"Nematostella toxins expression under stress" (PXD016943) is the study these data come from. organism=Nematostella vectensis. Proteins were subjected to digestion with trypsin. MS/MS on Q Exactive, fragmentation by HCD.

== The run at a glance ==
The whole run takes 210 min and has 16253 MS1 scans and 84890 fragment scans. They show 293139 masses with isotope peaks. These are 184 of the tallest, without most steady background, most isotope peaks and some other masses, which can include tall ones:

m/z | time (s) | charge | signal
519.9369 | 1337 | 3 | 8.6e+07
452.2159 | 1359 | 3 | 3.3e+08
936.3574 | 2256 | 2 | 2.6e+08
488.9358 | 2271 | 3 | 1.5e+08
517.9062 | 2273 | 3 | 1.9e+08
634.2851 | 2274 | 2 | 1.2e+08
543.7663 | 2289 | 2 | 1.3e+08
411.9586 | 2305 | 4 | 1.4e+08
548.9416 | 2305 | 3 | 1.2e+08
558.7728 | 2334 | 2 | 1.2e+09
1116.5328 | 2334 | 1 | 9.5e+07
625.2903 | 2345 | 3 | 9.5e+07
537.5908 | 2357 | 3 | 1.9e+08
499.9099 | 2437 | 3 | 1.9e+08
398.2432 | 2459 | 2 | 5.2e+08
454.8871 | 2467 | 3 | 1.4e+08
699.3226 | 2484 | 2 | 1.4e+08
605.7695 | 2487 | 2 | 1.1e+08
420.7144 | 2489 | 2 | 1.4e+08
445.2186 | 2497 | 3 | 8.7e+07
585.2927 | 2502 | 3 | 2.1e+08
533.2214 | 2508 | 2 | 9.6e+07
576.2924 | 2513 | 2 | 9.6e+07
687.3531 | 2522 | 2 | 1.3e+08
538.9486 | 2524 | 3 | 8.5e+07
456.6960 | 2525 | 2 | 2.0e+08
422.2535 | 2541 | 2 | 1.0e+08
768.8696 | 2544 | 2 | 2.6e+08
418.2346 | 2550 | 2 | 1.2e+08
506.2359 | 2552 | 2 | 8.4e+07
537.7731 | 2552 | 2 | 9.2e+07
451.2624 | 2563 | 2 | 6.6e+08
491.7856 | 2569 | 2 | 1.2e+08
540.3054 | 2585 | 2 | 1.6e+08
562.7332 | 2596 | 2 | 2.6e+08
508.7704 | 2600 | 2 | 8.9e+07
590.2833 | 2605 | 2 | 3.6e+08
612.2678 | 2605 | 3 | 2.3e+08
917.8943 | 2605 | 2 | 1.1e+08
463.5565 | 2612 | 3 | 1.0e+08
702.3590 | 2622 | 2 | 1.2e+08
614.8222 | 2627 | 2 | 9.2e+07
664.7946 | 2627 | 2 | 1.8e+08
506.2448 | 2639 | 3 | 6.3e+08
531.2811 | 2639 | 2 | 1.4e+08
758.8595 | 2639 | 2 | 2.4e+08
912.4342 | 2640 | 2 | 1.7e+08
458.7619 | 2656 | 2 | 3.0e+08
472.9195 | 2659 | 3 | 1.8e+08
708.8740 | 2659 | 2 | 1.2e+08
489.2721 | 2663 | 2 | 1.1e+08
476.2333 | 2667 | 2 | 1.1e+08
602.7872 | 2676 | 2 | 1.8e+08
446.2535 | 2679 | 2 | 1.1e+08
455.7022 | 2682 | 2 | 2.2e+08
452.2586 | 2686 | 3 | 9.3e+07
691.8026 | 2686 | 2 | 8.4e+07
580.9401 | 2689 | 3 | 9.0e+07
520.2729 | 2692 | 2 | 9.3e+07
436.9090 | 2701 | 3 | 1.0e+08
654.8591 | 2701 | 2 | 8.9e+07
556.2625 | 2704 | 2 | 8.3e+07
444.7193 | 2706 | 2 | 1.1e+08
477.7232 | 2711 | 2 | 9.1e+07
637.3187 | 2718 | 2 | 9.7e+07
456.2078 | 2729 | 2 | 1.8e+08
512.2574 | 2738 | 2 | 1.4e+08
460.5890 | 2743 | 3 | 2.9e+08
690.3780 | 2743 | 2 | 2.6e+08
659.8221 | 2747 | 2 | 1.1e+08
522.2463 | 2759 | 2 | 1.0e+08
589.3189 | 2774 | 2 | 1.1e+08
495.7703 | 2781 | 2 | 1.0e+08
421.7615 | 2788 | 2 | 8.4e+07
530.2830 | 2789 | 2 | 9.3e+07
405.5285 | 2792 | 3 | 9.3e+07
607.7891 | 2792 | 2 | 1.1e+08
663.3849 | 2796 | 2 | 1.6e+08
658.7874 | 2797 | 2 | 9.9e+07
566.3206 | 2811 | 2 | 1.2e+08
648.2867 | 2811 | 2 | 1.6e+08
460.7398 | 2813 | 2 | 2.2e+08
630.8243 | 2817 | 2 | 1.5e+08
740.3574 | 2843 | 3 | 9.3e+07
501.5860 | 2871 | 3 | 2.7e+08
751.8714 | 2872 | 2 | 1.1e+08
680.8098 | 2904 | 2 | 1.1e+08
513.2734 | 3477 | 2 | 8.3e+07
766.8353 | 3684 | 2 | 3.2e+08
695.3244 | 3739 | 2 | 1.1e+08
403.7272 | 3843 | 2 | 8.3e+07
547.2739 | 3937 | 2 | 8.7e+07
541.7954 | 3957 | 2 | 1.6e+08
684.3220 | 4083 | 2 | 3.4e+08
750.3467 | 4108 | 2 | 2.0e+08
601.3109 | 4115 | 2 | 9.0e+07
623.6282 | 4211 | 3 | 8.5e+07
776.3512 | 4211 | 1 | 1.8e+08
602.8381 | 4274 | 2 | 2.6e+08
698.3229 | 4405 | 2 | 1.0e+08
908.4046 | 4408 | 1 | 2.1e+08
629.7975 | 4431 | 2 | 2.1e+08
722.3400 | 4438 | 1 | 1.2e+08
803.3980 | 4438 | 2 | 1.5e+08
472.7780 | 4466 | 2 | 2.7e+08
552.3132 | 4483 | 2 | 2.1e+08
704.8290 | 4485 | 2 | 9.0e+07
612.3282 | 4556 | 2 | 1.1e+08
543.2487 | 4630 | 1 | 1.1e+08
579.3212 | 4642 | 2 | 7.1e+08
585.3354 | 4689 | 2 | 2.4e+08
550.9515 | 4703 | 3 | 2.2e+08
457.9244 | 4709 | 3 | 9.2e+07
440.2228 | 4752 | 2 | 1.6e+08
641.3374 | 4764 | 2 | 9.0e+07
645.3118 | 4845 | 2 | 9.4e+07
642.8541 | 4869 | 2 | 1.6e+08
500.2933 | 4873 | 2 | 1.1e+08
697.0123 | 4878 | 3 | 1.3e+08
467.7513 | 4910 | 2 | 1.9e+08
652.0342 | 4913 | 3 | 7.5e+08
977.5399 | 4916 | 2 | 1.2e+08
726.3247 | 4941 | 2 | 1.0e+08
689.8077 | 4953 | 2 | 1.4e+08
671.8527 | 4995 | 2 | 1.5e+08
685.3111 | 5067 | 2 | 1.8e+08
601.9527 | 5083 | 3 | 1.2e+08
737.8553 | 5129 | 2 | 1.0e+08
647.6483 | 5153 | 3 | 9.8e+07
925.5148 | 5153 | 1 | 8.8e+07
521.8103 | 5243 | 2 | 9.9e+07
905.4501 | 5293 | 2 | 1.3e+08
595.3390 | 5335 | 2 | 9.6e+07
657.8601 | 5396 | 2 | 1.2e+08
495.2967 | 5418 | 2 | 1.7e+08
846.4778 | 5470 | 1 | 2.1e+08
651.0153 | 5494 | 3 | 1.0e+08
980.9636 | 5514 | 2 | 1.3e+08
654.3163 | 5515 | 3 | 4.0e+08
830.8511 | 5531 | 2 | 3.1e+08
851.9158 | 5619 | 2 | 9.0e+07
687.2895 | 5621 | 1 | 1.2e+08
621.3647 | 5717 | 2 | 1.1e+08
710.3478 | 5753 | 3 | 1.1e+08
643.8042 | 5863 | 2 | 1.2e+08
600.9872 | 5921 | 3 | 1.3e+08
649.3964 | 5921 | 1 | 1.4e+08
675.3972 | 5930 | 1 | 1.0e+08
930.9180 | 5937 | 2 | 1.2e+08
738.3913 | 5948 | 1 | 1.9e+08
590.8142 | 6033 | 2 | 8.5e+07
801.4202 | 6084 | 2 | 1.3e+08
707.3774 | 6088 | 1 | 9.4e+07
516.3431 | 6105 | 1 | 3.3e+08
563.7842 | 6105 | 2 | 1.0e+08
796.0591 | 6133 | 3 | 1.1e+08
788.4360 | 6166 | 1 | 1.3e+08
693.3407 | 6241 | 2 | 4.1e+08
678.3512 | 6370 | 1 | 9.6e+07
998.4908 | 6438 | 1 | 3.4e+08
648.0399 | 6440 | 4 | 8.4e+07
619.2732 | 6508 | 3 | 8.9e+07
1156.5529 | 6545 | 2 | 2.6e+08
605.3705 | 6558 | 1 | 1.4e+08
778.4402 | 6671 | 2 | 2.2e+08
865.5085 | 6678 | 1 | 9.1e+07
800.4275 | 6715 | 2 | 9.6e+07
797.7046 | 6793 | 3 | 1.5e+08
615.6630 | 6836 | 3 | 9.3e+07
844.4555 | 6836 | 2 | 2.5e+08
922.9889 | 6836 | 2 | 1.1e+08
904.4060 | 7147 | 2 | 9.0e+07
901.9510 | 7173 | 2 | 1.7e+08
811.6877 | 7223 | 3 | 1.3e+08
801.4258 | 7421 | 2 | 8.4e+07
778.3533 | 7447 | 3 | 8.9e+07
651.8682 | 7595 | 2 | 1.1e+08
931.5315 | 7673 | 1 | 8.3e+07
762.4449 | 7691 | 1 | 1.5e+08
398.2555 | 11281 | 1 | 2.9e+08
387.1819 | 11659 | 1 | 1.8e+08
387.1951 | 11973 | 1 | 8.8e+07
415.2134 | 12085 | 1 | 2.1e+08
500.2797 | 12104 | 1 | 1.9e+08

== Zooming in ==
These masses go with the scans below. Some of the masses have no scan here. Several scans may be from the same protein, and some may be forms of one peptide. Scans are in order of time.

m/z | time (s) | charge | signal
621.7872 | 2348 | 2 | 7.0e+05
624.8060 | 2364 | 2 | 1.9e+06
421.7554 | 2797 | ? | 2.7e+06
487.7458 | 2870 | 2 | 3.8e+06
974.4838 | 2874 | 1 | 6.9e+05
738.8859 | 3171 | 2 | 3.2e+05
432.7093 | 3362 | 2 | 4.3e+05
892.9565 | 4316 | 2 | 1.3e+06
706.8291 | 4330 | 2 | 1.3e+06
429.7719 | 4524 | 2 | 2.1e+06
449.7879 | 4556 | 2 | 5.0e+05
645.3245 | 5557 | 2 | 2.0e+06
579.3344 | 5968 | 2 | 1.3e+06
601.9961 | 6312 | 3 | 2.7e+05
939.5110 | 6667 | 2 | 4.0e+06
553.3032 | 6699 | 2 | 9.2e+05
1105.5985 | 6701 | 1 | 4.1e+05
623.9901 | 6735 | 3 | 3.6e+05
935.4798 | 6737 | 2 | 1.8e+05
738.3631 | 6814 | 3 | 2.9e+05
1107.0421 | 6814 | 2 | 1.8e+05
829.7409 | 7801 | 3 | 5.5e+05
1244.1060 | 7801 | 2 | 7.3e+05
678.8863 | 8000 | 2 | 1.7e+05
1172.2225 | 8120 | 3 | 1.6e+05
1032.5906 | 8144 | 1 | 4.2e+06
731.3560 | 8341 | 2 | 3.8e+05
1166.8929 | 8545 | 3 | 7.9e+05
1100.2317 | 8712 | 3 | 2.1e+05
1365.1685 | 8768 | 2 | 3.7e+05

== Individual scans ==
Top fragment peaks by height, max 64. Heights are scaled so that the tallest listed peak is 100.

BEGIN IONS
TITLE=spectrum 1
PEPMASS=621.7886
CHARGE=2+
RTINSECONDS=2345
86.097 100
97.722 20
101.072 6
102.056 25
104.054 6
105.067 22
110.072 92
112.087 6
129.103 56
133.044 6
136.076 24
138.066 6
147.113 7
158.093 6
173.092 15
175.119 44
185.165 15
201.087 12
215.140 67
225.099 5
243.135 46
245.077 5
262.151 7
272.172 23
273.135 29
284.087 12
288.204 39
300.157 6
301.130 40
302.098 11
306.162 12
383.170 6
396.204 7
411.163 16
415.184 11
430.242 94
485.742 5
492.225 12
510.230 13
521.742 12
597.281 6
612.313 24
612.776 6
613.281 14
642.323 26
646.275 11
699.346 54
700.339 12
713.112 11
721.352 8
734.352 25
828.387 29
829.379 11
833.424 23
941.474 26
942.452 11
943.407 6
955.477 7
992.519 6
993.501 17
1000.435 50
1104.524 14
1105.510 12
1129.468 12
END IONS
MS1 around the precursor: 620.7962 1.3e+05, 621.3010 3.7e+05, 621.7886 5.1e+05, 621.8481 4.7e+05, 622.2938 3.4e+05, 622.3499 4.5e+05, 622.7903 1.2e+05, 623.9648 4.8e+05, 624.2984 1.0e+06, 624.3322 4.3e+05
Peak assignments: imm(L/I) 86.097; imm(E) 102.056; imm(R-NH3) 112.087; y1-NH3 158.093; y1 175.119; a2 215.140; b2 243.135; int. DE 245.077; y2 262.151; int. EGD-H2O 284.087; b3 300.157; int. EGD 302.098; b4 415.184; y4 430.242; precursor-H2O²⁺ 612.776; y6 642.323; y7 699.346; y8 828.387; y9 943.407; y10 1000.435
Suggested sequence: IEGDEGPDPASR (confident, 99%)

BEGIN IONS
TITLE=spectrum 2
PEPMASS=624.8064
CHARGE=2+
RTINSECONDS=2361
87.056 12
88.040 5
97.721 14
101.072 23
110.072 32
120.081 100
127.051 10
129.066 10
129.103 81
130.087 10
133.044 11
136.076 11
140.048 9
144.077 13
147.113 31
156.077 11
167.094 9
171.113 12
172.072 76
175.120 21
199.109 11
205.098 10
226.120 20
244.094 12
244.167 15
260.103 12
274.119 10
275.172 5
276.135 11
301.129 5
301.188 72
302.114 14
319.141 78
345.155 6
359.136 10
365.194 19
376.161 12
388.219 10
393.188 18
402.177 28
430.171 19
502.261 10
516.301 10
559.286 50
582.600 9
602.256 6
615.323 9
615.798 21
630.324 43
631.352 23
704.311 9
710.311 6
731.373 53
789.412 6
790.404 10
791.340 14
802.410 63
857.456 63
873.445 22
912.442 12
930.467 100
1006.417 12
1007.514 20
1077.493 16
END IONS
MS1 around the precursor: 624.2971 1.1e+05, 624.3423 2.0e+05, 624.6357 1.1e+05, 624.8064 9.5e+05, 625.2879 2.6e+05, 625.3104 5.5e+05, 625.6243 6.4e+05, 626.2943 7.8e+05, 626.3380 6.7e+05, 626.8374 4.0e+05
Peak assignments: none
Suggested sequence: none found

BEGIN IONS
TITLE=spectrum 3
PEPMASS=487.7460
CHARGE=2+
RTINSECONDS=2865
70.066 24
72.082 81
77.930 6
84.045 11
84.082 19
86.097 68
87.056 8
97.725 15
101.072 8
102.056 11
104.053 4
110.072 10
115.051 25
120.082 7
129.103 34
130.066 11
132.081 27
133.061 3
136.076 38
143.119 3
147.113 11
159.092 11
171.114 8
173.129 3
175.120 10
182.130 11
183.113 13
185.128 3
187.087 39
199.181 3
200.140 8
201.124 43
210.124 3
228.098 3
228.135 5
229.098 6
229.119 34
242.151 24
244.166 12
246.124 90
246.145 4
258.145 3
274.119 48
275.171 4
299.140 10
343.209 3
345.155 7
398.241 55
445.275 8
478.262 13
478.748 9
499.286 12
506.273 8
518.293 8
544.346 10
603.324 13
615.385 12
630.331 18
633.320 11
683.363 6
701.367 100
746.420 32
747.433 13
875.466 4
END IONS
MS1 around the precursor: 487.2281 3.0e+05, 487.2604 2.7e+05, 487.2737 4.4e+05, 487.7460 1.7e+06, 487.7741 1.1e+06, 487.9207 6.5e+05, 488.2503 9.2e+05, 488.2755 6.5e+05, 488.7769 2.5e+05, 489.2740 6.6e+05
Peak assignments: imm(P) 70.066; imm(K-NH3) 84.082; imm(M) 104.053; y1-H2O 129.103; y1 147.113; imm(W) 159.092; y2 244.166; a2 246.124; b2 274.119; b3 345.155; y4 398.241; y5 499.286; y6 630.331; y7 701.367
Suggested sequence: SWAMTPGPK (confident, 99%)
Likely interfering peptide: VEMAVGLQK, charge 2, m/z 487.77; its peaks: b2 229.119; y2 275.171; y4 445.275; y5 544.346; y6 615.385; y7 746.420; y8 875.466

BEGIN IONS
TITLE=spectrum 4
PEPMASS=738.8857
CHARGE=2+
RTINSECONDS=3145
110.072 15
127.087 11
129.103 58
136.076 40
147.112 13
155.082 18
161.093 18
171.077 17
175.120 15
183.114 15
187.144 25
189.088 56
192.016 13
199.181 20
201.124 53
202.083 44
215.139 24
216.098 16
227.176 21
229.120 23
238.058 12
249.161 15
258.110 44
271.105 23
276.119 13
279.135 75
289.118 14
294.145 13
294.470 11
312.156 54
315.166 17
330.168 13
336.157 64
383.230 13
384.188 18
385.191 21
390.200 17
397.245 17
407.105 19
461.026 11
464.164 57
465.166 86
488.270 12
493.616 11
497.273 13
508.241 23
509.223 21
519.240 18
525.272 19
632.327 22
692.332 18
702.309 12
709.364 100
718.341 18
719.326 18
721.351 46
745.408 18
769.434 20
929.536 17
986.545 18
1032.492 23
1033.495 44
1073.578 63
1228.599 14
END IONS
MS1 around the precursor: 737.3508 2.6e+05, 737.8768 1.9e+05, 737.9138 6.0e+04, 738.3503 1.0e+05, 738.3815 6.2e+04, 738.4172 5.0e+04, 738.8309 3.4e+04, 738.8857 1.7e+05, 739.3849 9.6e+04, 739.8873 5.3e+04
Peak assignments: y1-H2O 129.103; y1 147.112; a2 161.093; b2-H2O 171.077; b2 189.088; b3-H2O 258.110; b3 276.119; y3 390.200; y4 519.240; y5 632.327; y6 745.408; y8 929.536; y9 986.545; y10 1073.578
Suggested sequence: STSQSGALLIENEK (confident, 99%)

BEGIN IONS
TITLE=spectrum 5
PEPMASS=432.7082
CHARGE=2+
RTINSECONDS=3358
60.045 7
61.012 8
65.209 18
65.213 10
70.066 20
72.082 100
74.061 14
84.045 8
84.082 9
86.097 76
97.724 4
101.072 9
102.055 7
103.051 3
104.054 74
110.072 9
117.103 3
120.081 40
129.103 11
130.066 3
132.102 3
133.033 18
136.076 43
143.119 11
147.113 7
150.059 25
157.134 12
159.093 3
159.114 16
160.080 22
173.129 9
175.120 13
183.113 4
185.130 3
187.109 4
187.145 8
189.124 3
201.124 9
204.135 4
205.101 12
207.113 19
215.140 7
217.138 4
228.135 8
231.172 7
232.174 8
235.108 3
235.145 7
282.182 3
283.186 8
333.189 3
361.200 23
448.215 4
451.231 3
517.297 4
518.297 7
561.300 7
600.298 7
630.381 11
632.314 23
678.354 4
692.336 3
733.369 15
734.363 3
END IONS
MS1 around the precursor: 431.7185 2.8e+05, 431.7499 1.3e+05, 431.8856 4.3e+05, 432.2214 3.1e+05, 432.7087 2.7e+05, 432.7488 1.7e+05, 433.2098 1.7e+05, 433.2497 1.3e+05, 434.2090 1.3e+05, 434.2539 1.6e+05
Peak assignments: imm(V) 72.082; imm(T) 74.061; imm(M) 104.054; imm(W) 159.093; y1 175.120; a2 205.101; y2 361.200; y5 632.314; y6 733.369
Suggested sequence: MTGVDWR (fairly confident, 90%)

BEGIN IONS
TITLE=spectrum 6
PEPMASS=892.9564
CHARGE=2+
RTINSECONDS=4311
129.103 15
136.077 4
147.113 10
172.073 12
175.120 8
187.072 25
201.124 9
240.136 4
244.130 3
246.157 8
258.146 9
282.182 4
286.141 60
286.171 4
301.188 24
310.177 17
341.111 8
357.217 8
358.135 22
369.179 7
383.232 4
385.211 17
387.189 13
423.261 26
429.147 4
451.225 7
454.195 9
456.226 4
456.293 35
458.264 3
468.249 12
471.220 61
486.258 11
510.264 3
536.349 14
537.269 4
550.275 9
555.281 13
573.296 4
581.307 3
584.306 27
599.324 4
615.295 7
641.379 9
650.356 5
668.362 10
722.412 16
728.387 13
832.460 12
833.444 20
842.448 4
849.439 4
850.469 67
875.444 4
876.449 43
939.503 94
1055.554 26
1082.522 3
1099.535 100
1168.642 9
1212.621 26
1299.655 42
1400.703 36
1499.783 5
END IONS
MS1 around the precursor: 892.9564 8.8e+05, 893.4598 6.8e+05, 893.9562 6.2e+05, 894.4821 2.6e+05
Peak assignments: int. NG 172.073; y1 175.120; b2 187.072; int. VT 201.124; y2 246.157; a3 258.146; int. PIA 282.182; b3 286.141; a4 357.217; b4 385.211; y4 456.293; a5 458.264; b5-H2O 468.249; b5 486.258; y10²⁺ 550.275; b6-H2O 555.281; b6 573.296; y6 641.379; b7-H2O 668.362; y8 842.448; y9 939.503; y10-NH3 1082.522; y10 1099.535; y11 1212.621; y12 1299.655; y13 1400.703; y14 1499.783
Suggested sequence: GEVVTSIC(+57.02)PSNGQPIAR (confident, 99%)

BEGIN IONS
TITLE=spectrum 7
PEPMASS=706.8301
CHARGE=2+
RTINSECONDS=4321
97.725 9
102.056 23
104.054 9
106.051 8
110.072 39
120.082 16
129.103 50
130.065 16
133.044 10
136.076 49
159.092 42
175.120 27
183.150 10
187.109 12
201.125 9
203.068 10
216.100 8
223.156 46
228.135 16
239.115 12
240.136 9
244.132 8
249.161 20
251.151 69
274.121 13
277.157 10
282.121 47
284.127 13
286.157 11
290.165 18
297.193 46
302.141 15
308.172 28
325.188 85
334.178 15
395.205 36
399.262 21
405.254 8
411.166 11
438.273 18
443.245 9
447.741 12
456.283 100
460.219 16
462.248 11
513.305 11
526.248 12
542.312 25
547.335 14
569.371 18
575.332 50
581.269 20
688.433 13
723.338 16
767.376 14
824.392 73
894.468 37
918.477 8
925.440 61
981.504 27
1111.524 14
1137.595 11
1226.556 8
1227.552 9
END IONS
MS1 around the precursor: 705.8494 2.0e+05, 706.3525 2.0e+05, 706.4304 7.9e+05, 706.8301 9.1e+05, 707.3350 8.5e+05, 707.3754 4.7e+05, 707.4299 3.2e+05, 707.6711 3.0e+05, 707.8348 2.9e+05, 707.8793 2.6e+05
Peak assignments: imm(Y) 136.076; imm(W) 159.092; y1 175.120; b2 187.109; int. GSV 244.132; b3-H2O 284.127; b3 302.141; y4 581.269; y6 767.376; y7 824.392; y8 925.440; y9 1111.524; y10 1226.556; y10 13C 1227.552
Suggested sequence: VSDWTGSVYQDR (confident, 99%)

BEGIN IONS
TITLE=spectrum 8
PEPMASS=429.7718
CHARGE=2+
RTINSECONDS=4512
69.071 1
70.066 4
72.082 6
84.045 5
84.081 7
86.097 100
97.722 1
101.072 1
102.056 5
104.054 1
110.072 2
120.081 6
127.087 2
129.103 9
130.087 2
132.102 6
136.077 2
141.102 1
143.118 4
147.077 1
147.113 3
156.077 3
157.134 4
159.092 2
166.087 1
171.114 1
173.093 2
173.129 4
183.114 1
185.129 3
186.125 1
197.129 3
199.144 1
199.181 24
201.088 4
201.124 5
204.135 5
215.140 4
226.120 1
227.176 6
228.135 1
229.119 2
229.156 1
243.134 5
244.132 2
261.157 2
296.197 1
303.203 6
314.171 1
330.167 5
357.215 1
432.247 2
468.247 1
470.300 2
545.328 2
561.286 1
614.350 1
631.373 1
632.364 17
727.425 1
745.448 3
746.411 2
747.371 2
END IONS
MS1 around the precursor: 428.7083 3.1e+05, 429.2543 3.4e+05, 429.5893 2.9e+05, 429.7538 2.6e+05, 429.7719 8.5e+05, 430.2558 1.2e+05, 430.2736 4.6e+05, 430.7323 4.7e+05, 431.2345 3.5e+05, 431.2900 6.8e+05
Peak assignments: imm(V) 72.082; imm(E-H2O) 84.045; imm(K-NH3) 84.081; imm(L/I) 86.097; imm(E) 102.056; y1-H2O 129.103; y1-NH3 130.087; y1 147.113; int. LS-CO 173.129; int. LS-H2O 183.114; y2-H2O 186.125; a2 199.181; int. LS 201.124; y2 204.135; int. LE-CO 215.140; b2 227.176; int. EV 229.119; int. LE 243.134; b3-H2O 296.197; y3 303.203; int. SLE 330.167; y4 432.247; y5 545.328; y6-H2O 614.350; y6 632.364; y7 745.448
Suggested sequence: LLSLEVGK (confident, 99%)

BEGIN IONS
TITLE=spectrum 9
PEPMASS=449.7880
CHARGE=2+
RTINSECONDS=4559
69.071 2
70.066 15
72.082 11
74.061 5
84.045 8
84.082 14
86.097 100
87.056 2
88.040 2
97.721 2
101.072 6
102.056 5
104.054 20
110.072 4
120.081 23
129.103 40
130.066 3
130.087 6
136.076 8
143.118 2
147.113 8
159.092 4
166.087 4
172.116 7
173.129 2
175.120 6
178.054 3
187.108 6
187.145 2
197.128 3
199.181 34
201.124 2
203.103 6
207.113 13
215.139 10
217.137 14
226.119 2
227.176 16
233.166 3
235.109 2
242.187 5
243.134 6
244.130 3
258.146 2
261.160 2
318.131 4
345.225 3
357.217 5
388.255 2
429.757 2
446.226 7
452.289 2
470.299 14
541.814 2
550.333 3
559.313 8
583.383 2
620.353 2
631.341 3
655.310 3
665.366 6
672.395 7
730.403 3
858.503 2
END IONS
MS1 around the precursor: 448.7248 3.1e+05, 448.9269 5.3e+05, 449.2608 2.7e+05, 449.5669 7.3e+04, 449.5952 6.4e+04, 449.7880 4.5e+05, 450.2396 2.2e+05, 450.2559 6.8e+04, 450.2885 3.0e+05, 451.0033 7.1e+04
Peak assignments: imm(P) 70.066; imm(K-NH3) 84.082; imm(L/I) 86.097; y1-H2O 88.040; a2 199.181; y2 203.103; b2 227.176; y3 318.131; int. LKD 357.217; b7-H2O²⁺ 388.255; y4 446.226; int. ILKD 470.299; y5 559.313; y6 672.395
Suggested sequence: LLILKDPS (leaning, 75%)

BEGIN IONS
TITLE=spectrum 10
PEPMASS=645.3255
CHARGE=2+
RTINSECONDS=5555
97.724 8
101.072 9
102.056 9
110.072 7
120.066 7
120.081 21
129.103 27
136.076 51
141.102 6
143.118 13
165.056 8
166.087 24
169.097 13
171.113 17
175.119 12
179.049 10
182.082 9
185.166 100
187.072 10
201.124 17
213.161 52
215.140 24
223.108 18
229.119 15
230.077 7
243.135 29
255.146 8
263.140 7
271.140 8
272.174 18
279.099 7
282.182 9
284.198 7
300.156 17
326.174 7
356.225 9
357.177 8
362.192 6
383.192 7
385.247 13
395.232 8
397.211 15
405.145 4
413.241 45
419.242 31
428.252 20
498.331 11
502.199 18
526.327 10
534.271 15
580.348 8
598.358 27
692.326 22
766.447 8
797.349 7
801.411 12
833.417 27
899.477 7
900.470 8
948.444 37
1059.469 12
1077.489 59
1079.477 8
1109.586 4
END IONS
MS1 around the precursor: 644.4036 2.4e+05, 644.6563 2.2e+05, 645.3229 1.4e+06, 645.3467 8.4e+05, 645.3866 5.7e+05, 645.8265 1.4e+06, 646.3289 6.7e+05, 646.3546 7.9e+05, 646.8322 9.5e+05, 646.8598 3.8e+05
Peak assignments: imm(E) 102.056; imm(F) 120.081; y1 175.119; a2 185.166; b2 213.161; y2-NH3 255.146; y2 272.174; int. GEL 300.156; y3 419.242; y4 534.271; y7 833.417; y8 948.444; y9-H2O 1059.469; y9 1077.489
Suggested sequence: VLEDGELDFPR (confident, 99%)

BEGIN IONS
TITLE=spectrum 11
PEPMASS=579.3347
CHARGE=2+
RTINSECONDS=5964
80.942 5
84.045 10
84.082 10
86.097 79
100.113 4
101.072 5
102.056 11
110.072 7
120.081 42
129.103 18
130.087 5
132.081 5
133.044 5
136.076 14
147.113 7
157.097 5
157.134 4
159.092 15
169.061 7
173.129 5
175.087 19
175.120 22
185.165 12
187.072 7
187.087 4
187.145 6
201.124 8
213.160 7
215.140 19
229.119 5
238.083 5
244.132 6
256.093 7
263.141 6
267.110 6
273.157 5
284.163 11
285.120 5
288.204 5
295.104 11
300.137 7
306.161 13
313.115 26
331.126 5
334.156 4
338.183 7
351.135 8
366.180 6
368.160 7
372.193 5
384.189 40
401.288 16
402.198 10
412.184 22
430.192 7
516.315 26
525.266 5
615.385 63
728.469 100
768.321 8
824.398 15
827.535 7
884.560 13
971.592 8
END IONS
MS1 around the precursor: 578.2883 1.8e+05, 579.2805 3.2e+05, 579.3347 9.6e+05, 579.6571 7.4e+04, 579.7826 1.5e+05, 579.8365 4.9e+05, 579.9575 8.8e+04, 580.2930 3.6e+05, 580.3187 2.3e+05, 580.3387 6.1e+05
Peak assignments: imm(E-H2O) 84.045; imm(L/I) 86.097; a1 102.056; int. GV-CO 129.103; int. GV 157.097; b2-H2O 169.061; y1 175.120; int. VI-CO 185.165; b2 187.072; int. DL-CO 201.124; int. VI 213.160; int. DL 229.119; int. SGV 244.132; b3-H2O 256.093; y2 288.204; b4-H2O 313.115; b4 331.126; y3 401.288; a5 402.198; b5-H2O 412.184; b5 430.192; y4 516.315; b6-H2O 525.266; y5 615.385; y6 728.469; y7 827.535; y8 884.560; y9 971.592
Suggested sequence: EGSGVIVDLIR (confident, 99%)

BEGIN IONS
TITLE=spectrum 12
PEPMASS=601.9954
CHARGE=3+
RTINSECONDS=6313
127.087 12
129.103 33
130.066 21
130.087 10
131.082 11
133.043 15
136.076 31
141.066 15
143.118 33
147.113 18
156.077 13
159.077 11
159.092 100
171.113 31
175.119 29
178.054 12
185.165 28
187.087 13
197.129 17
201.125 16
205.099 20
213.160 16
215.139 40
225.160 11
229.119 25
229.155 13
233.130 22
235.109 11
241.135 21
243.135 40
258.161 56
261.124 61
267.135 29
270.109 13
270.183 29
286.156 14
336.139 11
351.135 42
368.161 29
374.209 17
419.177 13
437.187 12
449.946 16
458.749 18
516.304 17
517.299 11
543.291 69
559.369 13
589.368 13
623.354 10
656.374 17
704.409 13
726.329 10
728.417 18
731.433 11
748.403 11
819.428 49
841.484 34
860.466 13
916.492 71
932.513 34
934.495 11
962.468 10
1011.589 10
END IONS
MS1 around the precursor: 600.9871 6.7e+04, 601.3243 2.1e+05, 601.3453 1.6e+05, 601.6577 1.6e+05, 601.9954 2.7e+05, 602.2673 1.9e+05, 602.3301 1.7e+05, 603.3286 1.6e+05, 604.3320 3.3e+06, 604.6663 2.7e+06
Peak assignments: a2 131.082; b2-H2O 141.066; b2 159.077; y1 175.119; b3-H2O 270.109; y11²⁺ 623.354; y7 841.484; y9 1011.589
Suggested sequence: GTEISAPHGIPLDLLDR (fairly confident, 90%)

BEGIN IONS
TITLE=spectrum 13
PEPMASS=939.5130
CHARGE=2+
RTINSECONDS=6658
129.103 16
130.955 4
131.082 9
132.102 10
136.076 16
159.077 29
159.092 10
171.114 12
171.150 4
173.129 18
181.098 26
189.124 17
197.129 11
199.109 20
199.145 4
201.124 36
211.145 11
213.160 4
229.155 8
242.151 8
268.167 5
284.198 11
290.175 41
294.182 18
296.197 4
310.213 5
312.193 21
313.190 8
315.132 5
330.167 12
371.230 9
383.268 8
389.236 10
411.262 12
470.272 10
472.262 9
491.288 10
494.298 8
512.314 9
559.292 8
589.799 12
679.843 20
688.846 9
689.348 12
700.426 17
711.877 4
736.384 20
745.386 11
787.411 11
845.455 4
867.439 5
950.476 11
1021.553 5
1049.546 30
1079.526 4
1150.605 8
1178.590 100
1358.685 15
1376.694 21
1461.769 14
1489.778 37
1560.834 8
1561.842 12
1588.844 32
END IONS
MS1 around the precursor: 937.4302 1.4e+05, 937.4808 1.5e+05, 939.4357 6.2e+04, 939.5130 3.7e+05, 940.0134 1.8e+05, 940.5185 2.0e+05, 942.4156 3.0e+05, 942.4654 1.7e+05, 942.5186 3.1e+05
Peak assignments: int. TG-CO 131.082; y1 132.102; imm(Y) 136.076; int. TG 159.077; y2-H2O 171.114; a2 171.150; int. VT-CO 173.129; int. PT-H2O 181.098; y2 189.124; int. PT 199.109; b2 199.145; int. VT 201.124; int. IV 213.160; y3 290.175; int. PTI-H2O 294.182; int. PTI 312.193; y4-H2O 371.230; y4 389.236; int. PTIV 411.262; b4 470.272; b10²⁺ 589.799; b12-H2O²⁺ 679.843; b12²⁺ 688.846; b12²⁺ 13C 689.348; y7 700.426; b13-H2O²⁺ 736.384; b13²⁺ 745.386; b7 787.411; b15²⁺ 845.455; b8 950.476; a9 1021.553; b9 1049.546; b10 1178.590; b12-H2O 1358.685; b12 1376.694; b13 1489.778; b14 1588.844
Suggested sequence: VVDRPGYYVEPTIVTGL (confident, 99%)

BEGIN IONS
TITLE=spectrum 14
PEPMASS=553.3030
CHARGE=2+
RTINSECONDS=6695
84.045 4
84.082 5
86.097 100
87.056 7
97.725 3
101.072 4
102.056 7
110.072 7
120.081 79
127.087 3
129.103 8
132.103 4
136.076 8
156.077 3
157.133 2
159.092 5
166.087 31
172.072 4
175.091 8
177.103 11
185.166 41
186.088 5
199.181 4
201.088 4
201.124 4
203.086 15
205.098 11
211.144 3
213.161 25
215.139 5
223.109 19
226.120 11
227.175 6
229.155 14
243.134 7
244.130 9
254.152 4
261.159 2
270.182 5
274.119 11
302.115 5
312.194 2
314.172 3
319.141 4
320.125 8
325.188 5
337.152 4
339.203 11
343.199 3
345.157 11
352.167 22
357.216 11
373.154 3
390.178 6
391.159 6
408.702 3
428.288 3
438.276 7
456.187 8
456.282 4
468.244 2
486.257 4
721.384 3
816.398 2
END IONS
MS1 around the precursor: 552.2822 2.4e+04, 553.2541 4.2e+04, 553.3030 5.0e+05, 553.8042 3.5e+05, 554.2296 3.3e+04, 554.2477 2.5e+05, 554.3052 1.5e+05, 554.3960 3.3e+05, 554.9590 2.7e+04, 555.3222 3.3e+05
Peak assignments: imm(E-H2O) 84.045; imm(L/I) 86.097; imm(N) 87.056; imm(E) 102.056; imm(F) 120.081; y1 166.087; int. NG 172.072; a2 185.166; int. AN 186.088; int. EA 201.088; y2-H2O 205.098; b2 213.161; int. LE-CO 215.139; y2 223.109; int. VGS-H2O 226.120; int. LE 243.134; int. VGS 244.130; b3 270.182; int. LEA 314.172; y3-H2O 319.141; y3-NH3 320.125; y3 337.152; b4-H2O 339.203; int. VGSV 343.199; b4 357.216; y4-H2O 390.178; y4-NH3 391.159; a5 428.288; b5-H2O 438.276; b5 456.282
Suggested sequence: IVGSVLEANGF (confident, 99%)

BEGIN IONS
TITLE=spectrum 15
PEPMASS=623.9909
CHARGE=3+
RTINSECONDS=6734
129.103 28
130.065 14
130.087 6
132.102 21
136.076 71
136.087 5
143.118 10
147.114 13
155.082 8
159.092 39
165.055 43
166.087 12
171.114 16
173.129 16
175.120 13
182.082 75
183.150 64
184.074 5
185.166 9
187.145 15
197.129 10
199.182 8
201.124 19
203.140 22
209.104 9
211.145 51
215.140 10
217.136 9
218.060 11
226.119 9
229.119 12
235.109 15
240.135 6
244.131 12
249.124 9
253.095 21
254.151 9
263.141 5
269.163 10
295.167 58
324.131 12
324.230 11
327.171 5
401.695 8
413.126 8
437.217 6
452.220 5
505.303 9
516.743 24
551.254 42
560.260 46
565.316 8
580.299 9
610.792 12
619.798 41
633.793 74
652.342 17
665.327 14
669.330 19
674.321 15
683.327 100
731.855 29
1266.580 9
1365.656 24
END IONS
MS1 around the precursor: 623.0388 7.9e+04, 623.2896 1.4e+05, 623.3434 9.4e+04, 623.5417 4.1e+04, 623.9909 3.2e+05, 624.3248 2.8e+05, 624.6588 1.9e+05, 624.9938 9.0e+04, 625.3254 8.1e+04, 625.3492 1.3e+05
Peak assignments: imm(Y) 136.076; y1 182.082; int. PI-CO 183.150; int. VP 197.129; int. PI 211.145; int. SF 235.109; b2 253.095; y2 295.167; b3 324.131; int. PIL 324.230; b7²⁺ 401.695; b8²⁺ 452.220; y4 505.303; b9²⁺ 516.743; b10-H2O²⁺ 551.254; b10²⁺ 560.260; b11²⁺ 633.793; b6 665.327; b12-H2O²⁺ 674.321; b12²⁺ 683.327; b13²⁺ 731.855; b11 1266.580; b12 1365.656
Suggested sequence: HDAEIVHTESFVPILY (confident, 98%)

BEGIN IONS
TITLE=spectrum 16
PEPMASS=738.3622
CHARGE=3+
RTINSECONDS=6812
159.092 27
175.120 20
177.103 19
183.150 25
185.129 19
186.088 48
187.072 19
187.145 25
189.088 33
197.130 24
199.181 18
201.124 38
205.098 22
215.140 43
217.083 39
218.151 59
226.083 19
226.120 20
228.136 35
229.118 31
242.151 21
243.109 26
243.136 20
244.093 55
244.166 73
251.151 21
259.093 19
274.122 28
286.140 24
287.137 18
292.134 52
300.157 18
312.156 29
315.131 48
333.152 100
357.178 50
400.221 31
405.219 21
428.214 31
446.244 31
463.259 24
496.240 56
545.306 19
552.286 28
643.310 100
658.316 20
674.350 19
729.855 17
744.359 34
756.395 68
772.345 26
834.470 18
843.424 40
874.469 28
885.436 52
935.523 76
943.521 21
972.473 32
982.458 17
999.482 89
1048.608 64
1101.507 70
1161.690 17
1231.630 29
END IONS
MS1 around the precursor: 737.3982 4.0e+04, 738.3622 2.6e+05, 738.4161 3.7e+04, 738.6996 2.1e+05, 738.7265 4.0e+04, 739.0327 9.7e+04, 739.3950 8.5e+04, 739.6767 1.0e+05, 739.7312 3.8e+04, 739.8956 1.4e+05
Peak assignments: a2 189.088; y2-NH3 201.124; b2 217.083; y2 218.151; b3-H2O 312.156; int. EIN 357.178; int. KGDV 400.221; y4 496.240; y5 643.310; b7 744.359; y6 756.395; b8 843.424; y7 885.436; b9 972.473; y8-NH3 982.458; y8 999.482; b10 1101.507
Suggested sequence: DTINKGDVEEINELFYDAK (confident, 99%)

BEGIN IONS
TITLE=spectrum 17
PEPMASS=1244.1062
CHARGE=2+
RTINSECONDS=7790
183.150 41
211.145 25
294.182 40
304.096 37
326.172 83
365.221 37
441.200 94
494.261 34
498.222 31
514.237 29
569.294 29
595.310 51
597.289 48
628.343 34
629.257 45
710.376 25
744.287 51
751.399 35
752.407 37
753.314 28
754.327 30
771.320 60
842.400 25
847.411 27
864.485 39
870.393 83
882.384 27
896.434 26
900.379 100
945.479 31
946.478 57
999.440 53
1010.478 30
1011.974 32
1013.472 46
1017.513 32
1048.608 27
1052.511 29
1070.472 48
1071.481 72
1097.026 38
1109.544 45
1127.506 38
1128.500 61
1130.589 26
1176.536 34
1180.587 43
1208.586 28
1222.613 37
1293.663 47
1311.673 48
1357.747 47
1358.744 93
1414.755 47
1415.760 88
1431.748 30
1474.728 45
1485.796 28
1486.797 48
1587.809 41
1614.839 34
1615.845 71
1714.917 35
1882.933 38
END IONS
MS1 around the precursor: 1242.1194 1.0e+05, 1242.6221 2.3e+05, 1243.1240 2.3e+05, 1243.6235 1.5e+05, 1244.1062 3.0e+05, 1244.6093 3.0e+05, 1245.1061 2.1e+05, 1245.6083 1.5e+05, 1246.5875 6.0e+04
Peak assignments: b3 304.096; int. DPL 326.172; int. DPLD 441.200; int. PLDDG 498.222; b5 514.237; int. PLDDGV 597.289; b6 629.257; b7 744.287; b9 900.379; b19²⁺ 1011.974; b10 1013.472; b20-H2O²⁺ 1052.511; b21²⁺ 1097.026; b11 1176.536; y12-H2O 1293.663; y12 1311.673; y13 1474.728; y14 1587.809
Suggested sequence: MGDPLDDGVIYGPLHNEQAVAIY (fairly confident, 90%)

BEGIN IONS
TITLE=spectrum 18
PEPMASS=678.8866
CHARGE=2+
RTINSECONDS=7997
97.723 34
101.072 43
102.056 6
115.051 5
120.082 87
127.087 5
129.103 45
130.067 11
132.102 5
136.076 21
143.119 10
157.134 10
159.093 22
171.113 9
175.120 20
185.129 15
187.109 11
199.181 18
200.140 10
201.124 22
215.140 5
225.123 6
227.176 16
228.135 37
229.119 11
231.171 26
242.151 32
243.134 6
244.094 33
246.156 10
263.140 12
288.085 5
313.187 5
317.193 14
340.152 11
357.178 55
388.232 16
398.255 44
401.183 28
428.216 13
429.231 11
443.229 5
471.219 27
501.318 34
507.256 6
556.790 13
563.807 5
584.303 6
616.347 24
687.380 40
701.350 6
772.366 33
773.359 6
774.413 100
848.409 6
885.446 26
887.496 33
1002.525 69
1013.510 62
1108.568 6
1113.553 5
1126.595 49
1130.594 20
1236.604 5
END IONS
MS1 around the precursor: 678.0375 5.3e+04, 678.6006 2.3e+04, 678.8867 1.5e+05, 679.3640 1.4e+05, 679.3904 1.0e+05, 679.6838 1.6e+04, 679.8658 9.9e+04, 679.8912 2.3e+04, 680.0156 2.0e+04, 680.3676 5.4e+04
Peak assignments: imm(Q) 101.072; imm(W) 159.093; y2 231.171; b8²⁺ 443.229; b9²⁺ 507.256; b10²⁺ 563.807; b7 772.366; b8 885.446; b9 1013.510; b10 1126.595
Suggested sequence: KWDLGDGIQLIV (tentative, 55%)

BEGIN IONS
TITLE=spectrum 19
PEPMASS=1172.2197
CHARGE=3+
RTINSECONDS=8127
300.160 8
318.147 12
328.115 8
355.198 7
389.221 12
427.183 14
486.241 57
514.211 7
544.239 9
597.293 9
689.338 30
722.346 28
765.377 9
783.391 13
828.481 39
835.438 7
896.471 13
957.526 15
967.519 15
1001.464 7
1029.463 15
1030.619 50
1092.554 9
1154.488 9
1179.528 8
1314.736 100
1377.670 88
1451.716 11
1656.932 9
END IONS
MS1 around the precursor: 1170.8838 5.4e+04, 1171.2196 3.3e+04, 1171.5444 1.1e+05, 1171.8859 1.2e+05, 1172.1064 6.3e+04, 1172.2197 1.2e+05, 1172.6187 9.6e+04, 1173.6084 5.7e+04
Peak assignments: b3 389.221; y15²⁺ 689.338; b5 722.346; y9 835.438; y12 1092.554; y15 1377.670
Suggested sequence: LFQWM(+15.99)GPMGSDC(+57.02)GIVN(+0.98)VNIPTSGAEIGGAFGGEK isolated at M+1 (doubtful, 20%); alternatively LFQWM(+15.99)GPMGSDC(+57.02)GIVNVN(+0.98)IPTSGAEIGGAFGGEK isolated at M+1 (doubtful, 20%); alternatively LFQWMGPM(+15.99)GSDC(+57.02)GIVNVNIPTSGAEIGGAFGGEK isolated at M+2 (doubtful, 5%); alternatively LFQWM(+15.99)GPMGSDC(+57.02)GIVNVNIPTSGAEIGGAFGGEK isolated at M+2 (doubtful, 5%)

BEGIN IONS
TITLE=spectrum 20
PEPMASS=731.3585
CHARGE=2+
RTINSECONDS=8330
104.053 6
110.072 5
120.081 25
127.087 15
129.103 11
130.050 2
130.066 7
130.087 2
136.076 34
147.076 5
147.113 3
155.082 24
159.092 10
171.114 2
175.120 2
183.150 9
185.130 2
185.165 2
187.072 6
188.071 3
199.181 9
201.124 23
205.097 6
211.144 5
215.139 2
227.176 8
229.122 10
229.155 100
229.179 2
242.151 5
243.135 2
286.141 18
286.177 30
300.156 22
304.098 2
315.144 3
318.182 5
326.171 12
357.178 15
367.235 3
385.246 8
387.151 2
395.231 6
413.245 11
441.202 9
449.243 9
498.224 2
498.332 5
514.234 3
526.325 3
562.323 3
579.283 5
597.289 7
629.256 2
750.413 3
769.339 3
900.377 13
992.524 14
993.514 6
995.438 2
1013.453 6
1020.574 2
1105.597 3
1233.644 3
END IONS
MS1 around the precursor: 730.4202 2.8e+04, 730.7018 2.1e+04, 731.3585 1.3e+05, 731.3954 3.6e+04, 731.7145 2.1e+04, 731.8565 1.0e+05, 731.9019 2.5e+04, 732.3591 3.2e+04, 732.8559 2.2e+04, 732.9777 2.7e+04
Compared with scan 17, the neutral mass is about 1025.50 Da lighter. Recurring here: scan 17's b3, b5, b6, b9 and b10. Moved by the same mass: that scan's y12 to 286.177 (y3 here), y13 to 449.243 (y4 here), y14 to 562.323 (y5 here).
Peak assignments: imm(M) 104.053; imm(Y) 136.076; y2-H2O 211.144; y2 229.155; y3 286.177; b3 304.098; int. DPL 326.171; int. DDGV 387.151; int. DPLD 441.202; y4 449.243; int. PLDDG 498.224; b5 514.234; y5 562.323; int. PLDDGV 597.289; b6 629.256; b9 900.377; b10-H2O 995.438; b10 1013.453
Suggested sequence: MGDPLDDGVIYGPL (confident, 99%)

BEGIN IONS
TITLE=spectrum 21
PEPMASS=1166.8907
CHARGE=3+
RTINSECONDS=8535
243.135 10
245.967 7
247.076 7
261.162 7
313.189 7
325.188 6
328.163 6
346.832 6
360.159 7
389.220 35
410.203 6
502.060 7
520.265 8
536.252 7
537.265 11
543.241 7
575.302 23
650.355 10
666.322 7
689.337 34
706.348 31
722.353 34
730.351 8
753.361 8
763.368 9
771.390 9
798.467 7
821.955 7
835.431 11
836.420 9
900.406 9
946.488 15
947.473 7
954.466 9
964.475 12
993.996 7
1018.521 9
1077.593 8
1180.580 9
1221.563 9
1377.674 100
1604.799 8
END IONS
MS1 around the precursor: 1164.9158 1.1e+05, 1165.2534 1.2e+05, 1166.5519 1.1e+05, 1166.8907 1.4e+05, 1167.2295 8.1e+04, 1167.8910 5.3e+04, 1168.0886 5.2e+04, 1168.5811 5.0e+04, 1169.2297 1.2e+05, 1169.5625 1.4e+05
Peak assignments: int. EI 243.135; b2 261.162; int. VNV 313.189; int. NIP 325.188; int. NVN 328.163; b3 389.220; y5 537.265; int. PTSGAE 543.241; b4 575.302; y15²⁺ 689.337; b5 706.348; y8 722.353; b6 763.368; y9 835.431; y10 964.475; y15 1377.674; y17 1604.799
Suggested sequence: LFQWMGPMGSDC(+57.02)GIVNVNIPTSGAEIGGAFGGEK isolated at M+2 (leaning, 70%); alternatively LFQWMGPMGSDC(+57.02)GIVN(+0.98)VNIPTSGAEIGGAFGGEK isolated at M+1 (doubtful, 15%)

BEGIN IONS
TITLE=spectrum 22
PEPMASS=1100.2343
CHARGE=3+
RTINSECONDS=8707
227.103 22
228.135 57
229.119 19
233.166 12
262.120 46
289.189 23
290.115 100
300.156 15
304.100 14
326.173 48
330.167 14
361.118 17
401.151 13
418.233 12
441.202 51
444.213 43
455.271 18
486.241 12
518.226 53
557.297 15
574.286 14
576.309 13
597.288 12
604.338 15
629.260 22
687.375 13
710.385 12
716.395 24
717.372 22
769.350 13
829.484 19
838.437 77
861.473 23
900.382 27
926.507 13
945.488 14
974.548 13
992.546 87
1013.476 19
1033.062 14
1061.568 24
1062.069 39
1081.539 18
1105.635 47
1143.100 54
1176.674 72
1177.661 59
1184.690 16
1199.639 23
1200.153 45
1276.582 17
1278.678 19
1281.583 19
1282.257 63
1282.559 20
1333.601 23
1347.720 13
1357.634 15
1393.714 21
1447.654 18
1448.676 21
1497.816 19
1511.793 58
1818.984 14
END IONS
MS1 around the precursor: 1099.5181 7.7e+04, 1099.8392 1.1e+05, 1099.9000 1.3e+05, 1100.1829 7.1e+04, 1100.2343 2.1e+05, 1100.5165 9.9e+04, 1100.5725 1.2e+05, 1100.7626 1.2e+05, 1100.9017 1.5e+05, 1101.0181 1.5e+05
Peak assignments: y3 289.189; b3 304.100; int. DPL 326.173; b4 401.151; y4 418.233; int. DPLD 441.202; int. PLDDGV 597.288; b6 629.260; y7 716.395; y8 829.484; b9 900.382; y9-H2O 974.548; y9 992.546; b10 1013.476; y19²⁺ 1033.062; y20²⁺ 1061.568; y20²⁺ 13C 1062.069; y10 1105.635; y21²⁺ 1143.100; y11 1176.674; y22²⁺ 1199.639; y28²⁺ 1497.816
Suggested sequence: MGDPLDDGVIYGPLHNEQAVAIYLNAIEAAK isolated at M+1 (fairly confident, 90%)

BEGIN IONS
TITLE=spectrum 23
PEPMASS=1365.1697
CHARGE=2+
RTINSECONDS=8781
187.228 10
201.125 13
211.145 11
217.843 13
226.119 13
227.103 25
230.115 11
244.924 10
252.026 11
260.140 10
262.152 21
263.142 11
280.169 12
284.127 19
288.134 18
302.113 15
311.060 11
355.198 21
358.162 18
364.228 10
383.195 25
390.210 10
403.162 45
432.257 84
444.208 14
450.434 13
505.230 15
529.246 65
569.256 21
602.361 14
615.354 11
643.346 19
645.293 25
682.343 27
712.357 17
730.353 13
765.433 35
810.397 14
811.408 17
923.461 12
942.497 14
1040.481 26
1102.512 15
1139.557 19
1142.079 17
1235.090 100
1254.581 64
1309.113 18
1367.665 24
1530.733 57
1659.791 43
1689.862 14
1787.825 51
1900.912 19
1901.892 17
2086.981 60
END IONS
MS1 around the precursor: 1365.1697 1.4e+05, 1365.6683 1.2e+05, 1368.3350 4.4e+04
Peak assignments: int. LS 201.125; int. PE 227.103; y2 262.152; int. PEG 284.127; int. PEGV 383.195; y4 432.257; int. PEGVGE 569.256; y6 602.361; a6 615.354; b6 643.346; y7 765.433; b8-H2O 811.408; b9 942.497; y9 1040.481; y10 1139.557; y22²⁺ 1235.090; y11 1254.581; y12 1367.665; y13 1530.733; y14 1659.791; b15 1689.862; y15 1787.825; y16 1900.912; y18 2086.981
Suggested sequence: IFPEGVGEIQEYIDVC(+57.02)DYAVGLSR (confident, 99%)

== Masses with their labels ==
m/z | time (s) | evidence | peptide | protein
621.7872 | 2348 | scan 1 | IEGDEGPDPASR | DNA-directed RNA polymerases I, II, and III subunit RPABC3 (A7S8M4)
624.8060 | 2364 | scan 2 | unassigned | -
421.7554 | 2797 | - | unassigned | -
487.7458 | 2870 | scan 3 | SWAMTPGPK | aldehyde dehydrogenase (NAD(+)) (A7SXC6)
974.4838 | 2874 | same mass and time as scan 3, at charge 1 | SWAMTPGPK | aldehyde dehydrogenase (NAD(+)) (A7SXC6)
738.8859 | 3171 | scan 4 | STSQSGALLIENEK | aldehyde dehydrogenase (NAD(+)) (A7SXC6)
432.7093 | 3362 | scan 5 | MTGVDWR | v1g235689
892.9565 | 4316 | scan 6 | GEVVTSIC(+57.02)PSNGQPIAR | aldehyde dehydrogenase (NAD(+)) (A7SXC6)
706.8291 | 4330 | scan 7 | VSDWTGSVYQDR | v1g235689
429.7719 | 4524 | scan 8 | LLSLEVGK | aldehyde dehydrogenase (NAD(+)) (A7SXC6)
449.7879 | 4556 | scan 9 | LLILKDPS (uncertain) | v1g235689, if the peptide is right
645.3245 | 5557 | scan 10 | VLEDGELDFPR | v1g235689
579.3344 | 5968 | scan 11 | EGSGVIVDLIR | RuvB-like helicase (A7S760)
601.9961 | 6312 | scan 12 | GTEISAPHGIPLDLLDR | RuvB-like helicase (A7S760)
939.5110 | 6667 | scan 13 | VVDRPGYYVEPTIVTGL | aldehyde dehydrogenase (NAD(+)) (A7SXC6)
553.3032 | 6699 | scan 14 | IVGSVLEANGF | aldehyde dehydrogenase (NAD(+)) (A7SXC6)
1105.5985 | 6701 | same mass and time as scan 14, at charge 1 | IVGSVLEANGF | aldehyde dehydrogenase (NAD(+)) (A7SXC6)
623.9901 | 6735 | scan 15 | HDAEIVHTESFVPILY | aldehyde dehydrogenase (NAD(+)) (A7SXC6)
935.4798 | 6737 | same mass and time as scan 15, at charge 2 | HDAEIVHTESFVPILY | aldehyde dehydrogenase (NAD(+)) (A7SXC6)
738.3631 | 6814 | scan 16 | DTINKGDVEEINELFYDAK | RuvB-like helicase (A7S760)
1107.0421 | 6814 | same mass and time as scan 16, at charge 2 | DTINKGDVEEINELFYDAK | RuvB-like helicase (A7S760)
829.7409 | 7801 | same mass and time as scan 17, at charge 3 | MGDPLDDGVIYGPLHNEQAVAIY | aldehyde dehydrogenase (NAD(+)) (A7SXC6)
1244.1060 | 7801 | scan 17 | MGDPLDDGVIYGPLHNEQAVAIY | aldehyde dehydrogenase (NAD(+)) (A7SXC6)
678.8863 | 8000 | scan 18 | KWDLGDGIQLIV (uncertain) | v1g235689, if the peptide is right
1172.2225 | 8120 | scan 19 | LFQWM(+15.99)GPMGSDC(+57.02)GIVN(+0.98)VNIPTSGAEIGGAFGGEK isolated at M+1 (only a guess) | aldehyde dehydrogenase (NAD(+)) (A7SXC6), if the peptide is right
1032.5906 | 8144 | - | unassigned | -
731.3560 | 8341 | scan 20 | MGDPLDDGVIYGPL | aldehyde dehydrogenase (NAD(+)) (A7SXC6)
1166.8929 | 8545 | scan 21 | LFQWMGPMGSDC(+57.02)GIVNVNIPTSGAEIGGAFGGEK isolated at M+2 (uncertain) | aldehyde dehydrogenase (NAD(+)) (A7SXC6)
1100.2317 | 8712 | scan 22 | MGDPLDDGVIYGPLHNEQAVAIYLNAIEAAK isolated at M+1 | aldehyde dehydrogenase (NAD(+)) (A7SXC6)
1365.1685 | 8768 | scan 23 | IFPEGVGEIQEYIDVC(+57.02)DYAVGLSR | aldehyde dehydrogenase (NAD(+)) (A7SXC6)

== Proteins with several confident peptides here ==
- Scans 3, 4, 6, 8, 13, 14, 15, 17, 20, 21, 22 and 23: 12 peptides of aldehyde dehydrogenase (NAD(+)) (NEMVEDRAFT_v1g175287, A7SXC6). These scans cover residues 29-42, 67-83, 105-113, 135-166, 237-247, 366-396, 408-424, 426-441 and 474-507 of its 546 residues. Scan 19 may belong here too.
- Scans 5, 7 and 10: 3 peptides of Eukaryotic translation initiation factor 3 subunit D (v1g235689, A7SMR1). These scans cover residues 45-56, 178-188 and 410-416 of its 563 residues. Scans 9 and 18 may belong here too.
- Scans 11, 12 and 16: 3 peptides of RuvB-like helicase (NEMVEDRAFT_v1g186514, A7S760). These scans cover residues 47-57, 340-356 and 422-440 of its 455 residues.